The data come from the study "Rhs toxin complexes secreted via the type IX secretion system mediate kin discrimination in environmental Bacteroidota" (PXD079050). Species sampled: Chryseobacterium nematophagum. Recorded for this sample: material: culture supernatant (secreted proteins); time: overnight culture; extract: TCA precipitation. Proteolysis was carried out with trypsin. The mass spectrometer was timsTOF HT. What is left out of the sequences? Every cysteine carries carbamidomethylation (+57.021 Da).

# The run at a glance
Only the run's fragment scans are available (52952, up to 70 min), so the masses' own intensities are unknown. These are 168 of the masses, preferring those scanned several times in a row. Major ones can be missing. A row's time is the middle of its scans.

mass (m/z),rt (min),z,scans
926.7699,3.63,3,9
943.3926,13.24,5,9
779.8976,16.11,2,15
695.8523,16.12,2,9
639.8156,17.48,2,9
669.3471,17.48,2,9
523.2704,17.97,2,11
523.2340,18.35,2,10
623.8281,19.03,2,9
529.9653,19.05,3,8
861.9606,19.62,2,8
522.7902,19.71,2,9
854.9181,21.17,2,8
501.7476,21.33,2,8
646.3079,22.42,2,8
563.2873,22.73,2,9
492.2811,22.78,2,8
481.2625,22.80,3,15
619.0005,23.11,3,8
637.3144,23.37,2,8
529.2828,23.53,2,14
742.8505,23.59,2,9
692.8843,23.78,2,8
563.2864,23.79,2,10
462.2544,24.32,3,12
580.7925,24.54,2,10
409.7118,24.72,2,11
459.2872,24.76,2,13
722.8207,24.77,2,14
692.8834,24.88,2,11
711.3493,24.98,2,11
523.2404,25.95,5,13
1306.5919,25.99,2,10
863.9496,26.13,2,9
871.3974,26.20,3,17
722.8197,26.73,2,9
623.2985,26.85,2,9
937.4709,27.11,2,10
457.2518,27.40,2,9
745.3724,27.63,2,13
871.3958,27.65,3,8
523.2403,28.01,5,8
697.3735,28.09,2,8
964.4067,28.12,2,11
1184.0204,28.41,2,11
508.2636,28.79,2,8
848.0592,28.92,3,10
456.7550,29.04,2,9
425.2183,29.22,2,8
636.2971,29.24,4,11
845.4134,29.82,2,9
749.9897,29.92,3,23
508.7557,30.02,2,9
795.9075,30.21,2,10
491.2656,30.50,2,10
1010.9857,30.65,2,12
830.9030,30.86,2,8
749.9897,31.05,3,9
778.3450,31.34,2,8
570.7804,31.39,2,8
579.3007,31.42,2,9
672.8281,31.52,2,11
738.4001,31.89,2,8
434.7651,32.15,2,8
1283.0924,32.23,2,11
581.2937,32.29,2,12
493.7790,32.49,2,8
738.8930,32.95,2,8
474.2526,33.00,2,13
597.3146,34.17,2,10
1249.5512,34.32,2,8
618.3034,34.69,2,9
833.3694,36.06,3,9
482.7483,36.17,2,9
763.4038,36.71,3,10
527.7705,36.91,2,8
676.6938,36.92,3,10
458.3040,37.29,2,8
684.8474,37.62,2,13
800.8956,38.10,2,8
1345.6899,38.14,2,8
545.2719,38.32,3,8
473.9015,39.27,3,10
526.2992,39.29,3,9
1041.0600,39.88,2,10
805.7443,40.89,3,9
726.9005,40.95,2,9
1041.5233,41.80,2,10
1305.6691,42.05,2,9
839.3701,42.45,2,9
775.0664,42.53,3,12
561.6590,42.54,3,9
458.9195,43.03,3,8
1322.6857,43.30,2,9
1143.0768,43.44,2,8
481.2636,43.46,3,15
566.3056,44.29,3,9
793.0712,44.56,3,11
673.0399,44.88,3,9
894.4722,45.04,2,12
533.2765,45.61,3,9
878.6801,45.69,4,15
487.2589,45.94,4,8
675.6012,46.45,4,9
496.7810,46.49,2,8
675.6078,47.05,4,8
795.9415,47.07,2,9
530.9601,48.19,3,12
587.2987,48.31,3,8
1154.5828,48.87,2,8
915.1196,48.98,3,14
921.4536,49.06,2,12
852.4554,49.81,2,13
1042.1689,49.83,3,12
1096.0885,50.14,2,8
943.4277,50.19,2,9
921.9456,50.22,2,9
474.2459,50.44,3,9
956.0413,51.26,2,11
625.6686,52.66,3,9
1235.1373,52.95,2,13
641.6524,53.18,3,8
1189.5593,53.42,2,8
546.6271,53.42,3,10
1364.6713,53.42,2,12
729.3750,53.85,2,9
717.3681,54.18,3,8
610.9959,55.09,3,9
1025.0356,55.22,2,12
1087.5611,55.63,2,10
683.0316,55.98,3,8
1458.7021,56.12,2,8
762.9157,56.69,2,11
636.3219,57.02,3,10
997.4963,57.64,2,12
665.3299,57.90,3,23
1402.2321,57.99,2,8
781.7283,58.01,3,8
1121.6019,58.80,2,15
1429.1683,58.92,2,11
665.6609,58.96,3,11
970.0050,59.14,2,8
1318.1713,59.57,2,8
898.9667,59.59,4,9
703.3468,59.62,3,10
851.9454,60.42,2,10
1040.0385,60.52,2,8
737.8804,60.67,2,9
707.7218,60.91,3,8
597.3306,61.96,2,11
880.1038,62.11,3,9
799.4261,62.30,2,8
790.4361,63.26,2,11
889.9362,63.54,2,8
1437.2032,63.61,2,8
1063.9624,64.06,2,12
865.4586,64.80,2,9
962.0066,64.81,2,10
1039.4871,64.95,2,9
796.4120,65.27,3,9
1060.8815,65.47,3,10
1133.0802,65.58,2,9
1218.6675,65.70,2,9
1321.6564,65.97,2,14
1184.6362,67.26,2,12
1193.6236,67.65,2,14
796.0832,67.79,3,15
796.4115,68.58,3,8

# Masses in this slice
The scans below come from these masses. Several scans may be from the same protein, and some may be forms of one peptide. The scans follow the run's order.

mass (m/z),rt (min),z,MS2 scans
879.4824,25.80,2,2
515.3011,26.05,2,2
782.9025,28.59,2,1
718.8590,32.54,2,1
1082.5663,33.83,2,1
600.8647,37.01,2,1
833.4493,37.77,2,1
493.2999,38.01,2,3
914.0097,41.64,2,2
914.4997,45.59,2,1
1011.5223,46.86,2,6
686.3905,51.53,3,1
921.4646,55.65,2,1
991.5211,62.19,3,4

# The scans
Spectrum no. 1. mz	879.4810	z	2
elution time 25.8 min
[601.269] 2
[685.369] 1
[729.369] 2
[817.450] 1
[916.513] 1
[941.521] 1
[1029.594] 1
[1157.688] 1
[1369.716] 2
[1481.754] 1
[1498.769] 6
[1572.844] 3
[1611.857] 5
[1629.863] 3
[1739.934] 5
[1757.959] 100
Fragment ions: b(5) = 601.27, b(12)^2 = 685.37, b(6) = 729.37, y(7) = 817.45, y(8) = 916.51, b(8) = 941.52, y(9) = 1029.59, y(10) = 1157.69, b(12) = 1369.72, b(13)-NH3 = 1481.75, b(13) = 1498.77, y(13) = 1572.84, b(14) = 1611.86, y(14) = 1629.86, prec = 1757.96
Call: KGHYDKIVSNVQEIK [firm, 99%]

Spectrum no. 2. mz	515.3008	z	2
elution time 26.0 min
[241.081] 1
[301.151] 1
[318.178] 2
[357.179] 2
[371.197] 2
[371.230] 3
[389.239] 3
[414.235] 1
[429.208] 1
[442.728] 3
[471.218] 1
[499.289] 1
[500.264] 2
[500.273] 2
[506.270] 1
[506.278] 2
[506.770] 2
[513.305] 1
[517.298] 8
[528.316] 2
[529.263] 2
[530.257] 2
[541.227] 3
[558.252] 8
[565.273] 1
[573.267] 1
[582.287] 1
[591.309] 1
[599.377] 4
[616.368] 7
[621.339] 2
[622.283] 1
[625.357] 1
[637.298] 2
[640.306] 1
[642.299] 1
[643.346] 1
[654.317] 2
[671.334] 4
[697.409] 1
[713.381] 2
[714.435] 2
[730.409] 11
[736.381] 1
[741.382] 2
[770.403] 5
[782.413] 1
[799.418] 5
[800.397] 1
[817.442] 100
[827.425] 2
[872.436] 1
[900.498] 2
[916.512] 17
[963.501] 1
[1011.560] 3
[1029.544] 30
Relative to scan 1, the neutral mass is about 728.36 Da lighter. Shared peaks include that scan's y(7) and y(8). Shifted by that mass: that scan's b(13) to 770.40 (b(7) here).
Fragment ions: internal VSN = 301.15, internal VQE = 357.18, y(3)-H2O = 371.23, y(3) = 389.24, b(4) = 414.24, internal SNVQ = 429.21, internal NVQE = 471.22, y(4)-H2O = 499.29, y(4)-NH3 = 500.27, b(5) = 513.31, y(4) = 517.30, y(5) = 616.37, y(6)-NH3 = 713.38, y(6) = 730.41, b(7) = 770.40, y(7) = 817.44, y(8) = 916.51
Call: IVSNVQEIK [firm, 99%]

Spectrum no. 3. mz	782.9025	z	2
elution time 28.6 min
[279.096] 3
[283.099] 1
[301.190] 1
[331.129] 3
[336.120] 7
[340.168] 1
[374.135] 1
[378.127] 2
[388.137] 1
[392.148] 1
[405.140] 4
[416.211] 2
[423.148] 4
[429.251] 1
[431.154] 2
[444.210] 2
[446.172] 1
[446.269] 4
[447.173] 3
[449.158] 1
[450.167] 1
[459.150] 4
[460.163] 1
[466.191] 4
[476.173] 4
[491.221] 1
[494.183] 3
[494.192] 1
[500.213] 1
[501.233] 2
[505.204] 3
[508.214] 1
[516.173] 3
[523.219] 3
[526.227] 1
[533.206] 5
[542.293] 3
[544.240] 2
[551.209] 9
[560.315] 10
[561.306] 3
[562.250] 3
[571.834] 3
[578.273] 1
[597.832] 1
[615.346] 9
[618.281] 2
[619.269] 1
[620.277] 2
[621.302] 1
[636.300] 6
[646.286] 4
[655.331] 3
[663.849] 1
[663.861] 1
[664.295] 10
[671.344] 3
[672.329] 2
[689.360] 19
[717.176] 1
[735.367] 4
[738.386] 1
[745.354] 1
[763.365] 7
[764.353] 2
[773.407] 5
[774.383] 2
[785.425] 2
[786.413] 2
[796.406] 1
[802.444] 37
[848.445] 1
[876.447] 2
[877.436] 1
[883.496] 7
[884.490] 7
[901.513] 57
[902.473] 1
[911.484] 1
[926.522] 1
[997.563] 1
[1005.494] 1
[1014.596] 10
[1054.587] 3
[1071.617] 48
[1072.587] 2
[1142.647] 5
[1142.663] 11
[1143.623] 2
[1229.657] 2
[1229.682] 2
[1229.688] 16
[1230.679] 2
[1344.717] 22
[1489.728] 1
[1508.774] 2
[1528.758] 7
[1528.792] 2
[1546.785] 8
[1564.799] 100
Fragment ions: internal YD = 279.10, b(3) = 336.12, b(4)-H2O = 405.14, b(4) = 423.15, y(4)-NH3 = 429.25, y(4) = 446.27, a(5) = 466.19, b(5)-H2O = 476.17, b(5) = 494.19, a(6) = 523.22, b(6)-H2O = 533.21, b(6) = 551.21, y(5) = 560.32, y(11)^2 = 571.83, y(12)^2 = 615.35, a(7) = 636.30, b(7)-H2O = 646.29, y(13)-H2O^2 = 663.85, b(7) = 664.30, y(6)-H2O = 671.34, y(6)-NH3 = 672.33, y(6) = 689.36, a(8) = 735.37, b(8)-H2O = 745.35, b(8) = 763.37, prec-NH3^2 = 774.38, y(7)-NH3 = 785.43, y(7) = 802.44, b(9) = 876.45, y(8)-H2O = 883.50, y(8)-NH3 = 884.49, y(8) = 901.51, y(9)-NH3 = 997.56, b(10) = 1005.49, y(9) = 1014.60, y(10)-NH3 = 1054.59, y(10) = 1071.62, y(11) = 1142.65, y(12) = 1229.68, y(13) = 1344.72, prec = 1564.80
Call: GYDSAGIVLENGNKK [firm, 99%]

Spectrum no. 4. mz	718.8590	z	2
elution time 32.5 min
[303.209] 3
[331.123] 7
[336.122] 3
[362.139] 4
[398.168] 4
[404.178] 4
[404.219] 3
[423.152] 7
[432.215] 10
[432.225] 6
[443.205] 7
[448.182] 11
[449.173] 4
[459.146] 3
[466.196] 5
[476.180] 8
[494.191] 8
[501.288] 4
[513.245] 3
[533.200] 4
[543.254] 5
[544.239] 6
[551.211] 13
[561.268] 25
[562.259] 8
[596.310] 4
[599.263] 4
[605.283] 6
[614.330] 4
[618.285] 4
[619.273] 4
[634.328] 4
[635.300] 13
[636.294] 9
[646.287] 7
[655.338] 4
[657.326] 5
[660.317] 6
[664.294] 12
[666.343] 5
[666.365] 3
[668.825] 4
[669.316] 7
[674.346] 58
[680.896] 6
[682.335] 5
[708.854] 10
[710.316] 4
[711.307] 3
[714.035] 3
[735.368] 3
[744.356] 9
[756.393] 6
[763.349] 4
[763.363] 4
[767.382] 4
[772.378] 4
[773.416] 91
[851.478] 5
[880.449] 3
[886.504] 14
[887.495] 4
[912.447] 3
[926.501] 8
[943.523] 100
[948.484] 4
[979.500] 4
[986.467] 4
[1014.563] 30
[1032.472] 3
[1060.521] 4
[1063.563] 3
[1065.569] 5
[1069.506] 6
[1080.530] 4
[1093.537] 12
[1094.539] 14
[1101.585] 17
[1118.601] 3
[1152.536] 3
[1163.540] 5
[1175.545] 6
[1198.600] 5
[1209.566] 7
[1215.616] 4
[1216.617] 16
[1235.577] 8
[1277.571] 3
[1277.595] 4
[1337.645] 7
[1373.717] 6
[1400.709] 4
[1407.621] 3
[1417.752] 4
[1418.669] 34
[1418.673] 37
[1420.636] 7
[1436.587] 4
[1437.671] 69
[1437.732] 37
Relative to scan 3, this peptide measures about 128.09 Da lighter. Recurring here: scan 3's b(3), b(4), b(5), b(6), b(7) and b(8). Shifted by that mass: that scan's y(5) to 432.23 (y(4) here), y(6) to 561.27 (y(5) here), y(7) to 674.35 (y(6) here), y(8) to 773.42 (y(7) here), y(9) to 886.50 (y(8) here).
Fragment ions: internal DSAG = 331.12, b(3) = 336.12, b(4) = 423.15, y(4) = 432.23, a(5) = 466.20, b(5)-H2O = 476.18, b(5) = 494.19, b(6)-H2O = 533.20, y(5)-H2O = 543.25, y(5)-NH3 = 544.24, b(6) = 551.21, y(5) = 561.27, b(7)-H2O = 646.29, y(6)-NH3 = 657.33, b(7) = 664.29, y(6) = 674.35, a(8) = 735.37, y(7)-NH3 = 756.39, b(8) = 763.36, y(7) = 773.42, y(8) = 886.50, y(9)-NH3 = 926.50, y(9) = 943.52, y(10) = 1014.56, y(11) = 1101.59, y(12)-H2O = 1198.60, y(12) = 1216.62
Call: GYDSAGIVLENGNK [firm, 99%]

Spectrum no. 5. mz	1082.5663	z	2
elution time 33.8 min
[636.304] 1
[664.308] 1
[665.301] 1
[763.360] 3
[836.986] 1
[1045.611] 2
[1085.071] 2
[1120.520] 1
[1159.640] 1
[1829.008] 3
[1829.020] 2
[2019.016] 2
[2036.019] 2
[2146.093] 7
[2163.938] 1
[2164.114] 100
Against scan 3, this peptide measures about 599.33 Da heavier. Recurring here: scan 3's b(8). Moved by the same mass: scan 3's y(5) to 1159.64 (y(10) here), y(12) to 1829.01 (y(17) here).
Fragment ions: b(8) = 763.36, b(11) = 1120.52, y(10) = 1159.64, y(17) = 1829.01, prec = 2164.11
Call: GYDSAGIVLEN[Deamidated]GNKKLEVEK [tentative, 55%]

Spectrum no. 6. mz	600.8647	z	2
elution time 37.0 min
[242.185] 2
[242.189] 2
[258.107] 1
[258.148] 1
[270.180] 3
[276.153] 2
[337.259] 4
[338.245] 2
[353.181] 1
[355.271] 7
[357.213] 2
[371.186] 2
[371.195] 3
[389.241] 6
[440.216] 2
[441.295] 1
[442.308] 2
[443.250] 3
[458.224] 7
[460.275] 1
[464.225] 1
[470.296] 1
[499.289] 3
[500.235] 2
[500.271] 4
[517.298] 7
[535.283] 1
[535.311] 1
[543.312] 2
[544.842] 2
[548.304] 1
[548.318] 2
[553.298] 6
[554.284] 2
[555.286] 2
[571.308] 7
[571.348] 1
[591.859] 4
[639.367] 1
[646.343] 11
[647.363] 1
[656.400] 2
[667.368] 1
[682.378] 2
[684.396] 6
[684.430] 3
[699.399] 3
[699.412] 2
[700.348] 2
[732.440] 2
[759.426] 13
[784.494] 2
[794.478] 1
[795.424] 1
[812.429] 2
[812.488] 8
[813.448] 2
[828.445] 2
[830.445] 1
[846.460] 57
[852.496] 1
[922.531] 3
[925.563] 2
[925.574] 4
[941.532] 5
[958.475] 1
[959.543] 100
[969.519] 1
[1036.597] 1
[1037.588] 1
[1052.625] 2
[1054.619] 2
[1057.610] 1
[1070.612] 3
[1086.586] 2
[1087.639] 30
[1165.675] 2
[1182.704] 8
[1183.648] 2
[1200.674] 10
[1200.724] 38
Fragment ions: b(2) = 242.19, internal EQ = 258.11, y(2)-H2O = 258.15, y(2) = 276.15, b(3)-H2O = 337.26, b(3)-NH3 = 338.25, internal LEQ-H2O = 353.18, b(3) = 355.27, internal LEQ = 371.20, y(3) = 389.24, b(4) = 442.31, internal LSLE = 443.25, internal SLEQ = 458.22, y(4)-H2O = 499.29, internal EQIE = 500.24, y(4)-NH3 = 500.27, y(4) = 517.30, prec-H2O^2 = 591.86, y(5) = 646.34, b(6) = 684.43, y(6) = 759.43, a(7) = 784.49, b(7)-H2O = 794.48, b(7) = 812.49, y(7)-H2O = 828.45, y(7) = 846.46, b(8) = 925.57, y(8)-H2O = 941.53, y(8) = 959.54, b(9)-H2O = 1036.60, b(9)-NH3 = 1037.59, b(9) = 1054.62, y(9)-NH3 = 1070.61, y(9) = 1087.64, prec = 1200.72
Call: LKLSLEQIEK [firm, 99%]

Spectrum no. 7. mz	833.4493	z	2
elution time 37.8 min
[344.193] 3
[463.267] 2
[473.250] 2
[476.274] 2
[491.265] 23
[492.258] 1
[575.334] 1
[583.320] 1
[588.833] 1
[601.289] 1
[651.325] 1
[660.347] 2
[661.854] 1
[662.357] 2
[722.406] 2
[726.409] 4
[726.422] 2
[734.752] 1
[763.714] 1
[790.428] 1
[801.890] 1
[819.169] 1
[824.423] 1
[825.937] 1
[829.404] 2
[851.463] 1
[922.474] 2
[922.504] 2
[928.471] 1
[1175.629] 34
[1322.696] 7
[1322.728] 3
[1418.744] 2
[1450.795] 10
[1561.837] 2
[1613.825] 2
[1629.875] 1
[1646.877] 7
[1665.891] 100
Fragment ions: no assignments
Call: no peptide assigned

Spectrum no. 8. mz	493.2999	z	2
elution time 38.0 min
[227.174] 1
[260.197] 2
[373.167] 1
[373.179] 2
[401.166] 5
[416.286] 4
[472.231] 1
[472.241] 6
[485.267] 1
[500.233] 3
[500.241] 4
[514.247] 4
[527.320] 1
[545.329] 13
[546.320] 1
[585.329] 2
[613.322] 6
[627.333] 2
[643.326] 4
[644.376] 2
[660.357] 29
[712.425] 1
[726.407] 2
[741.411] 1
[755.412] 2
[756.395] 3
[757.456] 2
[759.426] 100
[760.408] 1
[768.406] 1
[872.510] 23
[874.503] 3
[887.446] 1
Fragment ions: b(2) = 227.17, y(2) = 260.20, internal VDEG = 401.17, y(4) = 416.29, y(5)-H2O = 527.32, y(5) = 545.33, b(6) = 627.33, y(6)-NH3 = 643.33, y(6) = 660.36, b(7) = 726.41, y(7)-H2O = 741.41, y(7) = 759.43, y(8) = 872.51
Call: LLVDEGVIK [firm, 99%]

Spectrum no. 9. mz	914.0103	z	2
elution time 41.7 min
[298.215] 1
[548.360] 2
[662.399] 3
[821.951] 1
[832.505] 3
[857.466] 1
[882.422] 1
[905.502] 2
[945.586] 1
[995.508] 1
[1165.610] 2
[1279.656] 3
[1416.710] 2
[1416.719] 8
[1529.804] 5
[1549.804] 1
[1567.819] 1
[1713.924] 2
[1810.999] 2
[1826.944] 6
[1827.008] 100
Fragment ions: b(3) = 298.22, b(5) = 548.36, b(6) = 662.40, y(14)^2 = 821.95, b(8) = 832.51, y(15)^2 = 857.47, y(7) = 882.42, prec-NH3^2 = 905.50, b(9) = 945.59, y(8) = 995.51, y(10) = 1165.61, y(11) = 1279.66, y(12) = 1416.71, y(13) = 1529.80, b(14)-H2O = 1549.80, b(14) = 1567.82, y(15) = 1713.92, prec = 1827.01
Call: IAIIHNGIIENYDTIK [firm, 99%]

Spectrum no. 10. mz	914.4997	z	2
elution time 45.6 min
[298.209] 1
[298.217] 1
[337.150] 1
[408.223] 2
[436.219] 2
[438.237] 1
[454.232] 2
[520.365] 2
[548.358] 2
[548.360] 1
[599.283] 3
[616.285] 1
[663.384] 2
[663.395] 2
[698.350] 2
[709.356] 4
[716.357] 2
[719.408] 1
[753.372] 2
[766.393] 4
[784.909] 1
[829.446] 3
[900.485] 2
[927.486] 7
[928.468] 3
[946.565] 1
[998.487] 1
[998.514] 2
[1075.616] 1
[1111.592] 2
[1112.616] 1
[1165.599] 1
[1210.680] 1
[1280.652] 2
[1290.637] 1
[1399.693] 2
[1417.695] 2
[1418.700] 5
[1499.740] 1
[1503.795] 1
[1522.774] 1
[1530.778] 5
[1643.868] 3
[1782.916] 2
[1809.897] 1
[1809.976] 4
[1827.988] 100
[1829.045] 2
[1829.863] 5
Relative to scan 9, the neutral mass is about 0.98 Da heavier. Recurring here: scan 9's b(3), b(5) and y(10). Moved by the same mass: that scan's b(6) to 663.38, b(9) to 946.57, y(11) to 1280.65, y(12) to 1417.70, y(13) to 1530.78.
Fragment ions: b(3) = 298.21, a(5) = 520.37, b(5) = 548.36, b(6) = 663.38, y(12)^2 = 709.36, y(6) = 753.37, b(14)^2 = 784.91, b(9) = 946.57, b(10) = 1075.62, y(10) = 1165.60, y(11) = 1280.65, y(12)-H2O = 1399.69, y(12) = 1417.70, y(13) = 1530.78, y(14) = 1643.87, prec = 1827.99
Call: IAIIHN[Deamidated]GIIENYDTIK [good, 90%]

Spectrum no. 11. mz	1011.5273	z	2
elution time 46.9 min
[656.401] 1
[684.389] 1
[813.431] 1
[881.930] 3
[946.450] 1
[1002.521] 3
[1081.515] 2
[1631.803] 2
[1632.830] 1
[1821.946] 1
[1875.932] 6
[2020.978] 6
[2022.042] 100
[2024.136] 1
Fragment ions: a(6) = 656.40, b(6) = 684.39, b(7) = 813.43, b(15)^2 = 881.93, y(16)-NH3^2 = 946.45, prec-H2O^2 = 1002.52, y(9) = 1081.52, b(14) = 1631.80, y(15) = 1821.95, b(16) = 1875.93, prec = 2022.04
Call: LSLEQIEKGGYEHFMLK [good, 90%]

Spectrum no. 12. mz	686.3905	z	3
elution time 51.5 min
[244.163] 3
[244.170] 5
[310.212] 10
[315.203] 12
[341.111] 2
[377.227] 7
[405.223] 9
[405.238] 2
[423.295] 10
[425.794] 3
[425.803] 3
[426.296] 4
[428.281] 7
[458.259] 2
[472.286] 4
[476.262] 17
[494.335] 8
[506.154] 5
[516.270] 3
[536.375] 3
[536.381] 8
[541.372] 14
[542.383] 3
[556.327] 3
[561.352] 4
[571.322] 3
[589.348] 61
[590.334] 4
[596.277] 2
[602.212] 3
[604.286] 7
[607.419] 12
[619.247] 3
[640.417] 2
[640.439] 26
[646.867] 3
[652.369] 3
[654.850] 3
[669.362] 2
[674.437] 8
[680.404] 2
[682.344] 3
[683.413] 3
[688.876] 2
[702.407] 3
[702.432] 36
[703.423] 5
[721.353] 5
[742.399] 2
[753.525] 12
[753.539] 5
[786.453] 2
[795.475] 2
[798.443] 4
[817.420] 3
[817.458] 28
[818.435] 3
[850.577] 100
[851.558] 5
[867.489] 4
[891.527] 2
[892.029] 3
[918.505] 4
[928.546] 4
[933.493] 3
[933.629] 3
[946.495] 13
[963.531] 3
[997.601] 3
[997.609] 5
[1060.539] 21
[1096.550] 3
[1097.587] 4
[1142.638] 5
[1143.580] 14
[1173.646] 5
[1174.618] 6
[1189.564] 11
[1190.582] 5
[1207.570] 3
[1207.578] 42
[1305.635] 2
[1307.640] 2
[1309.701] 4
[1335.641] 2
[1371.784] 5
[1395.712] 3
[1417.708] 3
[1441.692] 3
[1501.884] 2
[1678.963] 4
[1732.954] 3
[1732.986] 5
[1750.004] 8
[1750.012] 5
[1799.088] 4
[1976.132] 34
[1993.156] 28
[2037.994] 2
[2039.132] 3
Fragment ions: y(2) = 244.16, internal PIV = 310.21, y(3) = 315.20, a(4) = 377.23, b(4) = 405.22, internal PIVI = 423.30, y(8)^2 = 425.79, y(4) = 428.28, b(5)-H2O = 458.26, b(5) = 476.26, internal DENM[Oxidation] = 506.15, internal PIVII = 536.38, y(5) = 541.37, y(10)^2 = 556.33, a(6) = 561.35, b(6) = 589.35, b(11)^2 = 604.29, internal PIVIIA = 607.42, y(6) = 640.44, y(12)-H2O^2 = 669.36, a(7) = 674.44, b(7) = 702.43, y(7) = 753.53, b(8) = 817.46, y(8) = 850.58, a(9) = 918.51, b(9) = 946.50, y(9) = 997.61, b(10) = 1060.54, b(11)-CH4SO = 1143.58, b(11)-H2O = 1189.56, b(11) = 1207.58, b(13) = 1417.71, b(16)-CH4SO = 1678.96
Call: HGPIALIDENM[Oxidation]PIVIIAPK [firm, 99%]

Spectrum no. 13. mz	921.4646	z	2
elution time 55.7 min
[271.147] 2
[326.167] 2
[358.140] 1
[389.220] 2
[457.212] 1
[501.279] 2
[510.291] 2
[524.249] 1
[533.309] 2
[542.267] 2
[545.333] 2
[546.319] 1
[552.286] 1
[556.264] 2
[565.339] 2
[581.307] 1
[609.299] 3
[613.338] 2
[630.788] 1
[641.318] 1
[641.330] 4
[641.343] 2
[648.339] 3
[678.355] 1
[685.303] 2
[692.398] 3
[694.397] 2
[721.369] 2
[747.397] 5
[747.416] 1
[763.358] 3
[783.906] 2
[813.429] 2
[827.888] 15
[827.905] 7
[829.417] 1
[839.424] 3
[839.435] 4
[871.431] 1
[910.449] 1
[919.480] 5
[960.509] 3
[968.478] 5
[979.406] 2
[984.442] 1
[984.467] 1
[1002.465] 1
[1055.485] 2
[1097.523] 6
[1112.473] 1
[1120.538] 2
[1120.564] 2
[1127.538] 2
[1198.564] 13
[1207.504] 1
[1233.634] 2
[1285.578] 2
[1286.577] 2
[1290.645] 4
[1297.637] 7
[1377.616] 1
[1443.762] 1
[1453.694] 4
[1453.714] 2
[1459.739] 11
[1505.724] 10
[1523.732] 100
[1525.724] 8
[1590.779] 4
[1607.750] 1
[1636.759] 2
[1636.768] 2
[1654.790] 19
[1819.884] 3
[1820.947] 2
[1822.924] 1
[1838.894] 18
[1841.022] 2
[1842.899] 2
Fragment ions: b(4) = 389.22, y(5) = 533.31, b(5) = 552.29, a(6) = 581.31, b(6) = 609.30, y(6) = 648.34, y(7) = 747.40, y(14)^2 = 783.91, y(9) = 960.51, y(10) = 1120.54, y(11) = 1233.63, y(12) = 1290.65, y(13) = 1453.71
Call: GAFIYGICNVVDSSIAR [good, 90%]
Likely also present: LAMPEVTEEM[Oxidation]FLDGLK/2 at m/z 919.95, with b(5) = 542.27, y(5) = 545.33, b(6) = 641.33, y(6) = 692.40, y(7) = 839.44, b(8) = 871.43, y(8) = 968.48, y(9) = 1097.52, y(10) = 1198.56, y(11) = 1297.64, y(13) = 1523.73

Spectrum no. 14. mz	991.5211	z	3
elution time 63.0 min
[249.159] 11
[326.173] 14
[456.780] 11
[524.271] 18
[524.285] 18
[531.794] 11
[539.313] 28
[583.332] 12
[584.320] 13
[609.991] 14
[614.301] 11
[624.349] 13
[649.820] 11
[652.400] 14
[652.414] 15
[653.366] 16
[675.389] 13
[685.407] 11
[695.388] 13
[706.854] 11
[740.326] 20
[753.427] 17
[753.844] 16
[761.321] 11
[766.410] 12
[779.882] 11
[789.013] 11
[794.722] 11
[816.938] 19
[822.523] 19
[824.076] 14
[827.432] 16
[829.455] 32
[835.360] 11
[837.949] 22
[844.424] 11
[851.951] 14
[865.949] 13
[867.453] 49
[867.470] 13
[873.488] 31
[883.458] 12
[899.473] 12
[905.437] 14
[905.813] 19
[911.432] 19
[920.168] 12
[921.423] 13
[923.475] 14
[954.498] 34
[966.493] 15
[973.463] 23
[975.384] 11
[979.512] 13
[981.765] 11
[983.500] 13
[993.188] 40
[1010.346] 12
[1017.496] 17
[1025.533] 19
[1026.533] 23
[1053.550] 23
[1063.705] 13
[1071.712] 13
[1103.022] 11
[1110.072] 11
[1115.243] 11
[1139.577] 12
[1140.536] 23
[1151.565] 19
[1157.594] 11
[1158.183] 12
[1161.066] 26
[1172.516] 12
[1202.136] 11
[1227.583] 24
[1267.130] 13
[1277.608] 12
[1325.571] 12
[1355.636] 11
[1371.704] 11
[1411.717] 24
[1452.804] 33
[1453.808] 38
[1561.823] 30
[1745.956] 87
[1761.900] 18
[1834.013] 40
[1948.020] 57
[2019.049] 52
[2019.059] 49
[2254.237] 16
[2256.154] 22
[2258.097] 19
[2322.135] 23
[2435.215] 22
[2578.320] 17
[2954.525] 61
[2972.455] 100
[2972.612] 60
Fragment ions: y(4) = 524.27, b(6) = 539.31, y(11)^2 = 614.30, y(12)^2 = 649.82, b(7) = 652.40, y(14)^2 = 779.88, b(9) = 822.52, b(16)-NH3^2 = 829.46, b(16)^2 = 837.95, y(7) = 867.45, b(17)^2 = 873.49, y(8) = 954.50, y(9) = 1025.53, y(9) 13C = 1026.53, b(21)^2 = 1053.55, y(10) = 1140.54, y(21)^2 = 1161.07, y(11) = 1227.58, y(13) = 1411.72, b(15) = 1561.82, b(17) = 1745.96, b(19) = 1948.02, b(20) = 2019.05, b(25) = 2578.32
Call: LGSPLAIGIGDKEYFIASDASPFVEFTK [good, 90%]

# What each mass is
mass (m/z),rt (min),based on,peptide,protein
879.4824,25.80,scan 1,KGHYDKIVSNVQEIK,glmS
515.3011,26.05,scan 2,IVSNVQEIK,glmS
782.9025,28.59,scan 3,GYDSAGIVLENGNKK,glmS
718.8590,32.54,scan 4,GYDSAGIVLENGNK,glmS
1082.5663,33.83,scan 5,GYDSAGIVLEN[Deamidated]GNKKLEVEK (uncertain),"glmS, if the peptide is right"
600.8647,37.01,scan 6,LKLSLEQIEK,glmS
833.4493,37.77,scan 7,unassigned,-
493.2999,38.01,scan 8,LLVDEGVIK,glmS
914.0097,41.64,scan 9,IAIIHNGIIENYDTIK,glmS
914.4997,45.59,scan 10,IAIIHN[Deamidated]GIIENYDTIK,glmS
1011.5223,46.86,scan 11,LSLEQIEKGGYEHFMLK,glmS
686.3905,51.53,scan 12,HGPIALIDENM[Oxidation]PIVIIAPK,glmS
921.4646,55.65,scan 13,GAFIYGICNVVDSSIAR,glmS
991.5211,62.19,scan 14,LGSPLAIGIGDKEYFIASDASPFVEFTK,glmS

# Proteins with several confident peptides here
- Scans 1, 2, 3, 4, 6, 8, 9, 10, 11, 12, 13 and 14: 11 peptides of Glutamine--fructose-6-phosphate aminotransferase [isomerizing] (glmS, A0A3M7L8C3). These scans cover residues 28-42, 96-111, 179-206, 243-261, 278-286, 374-390 and 513-546 of its 617 residues. Scan 5 may belong here too.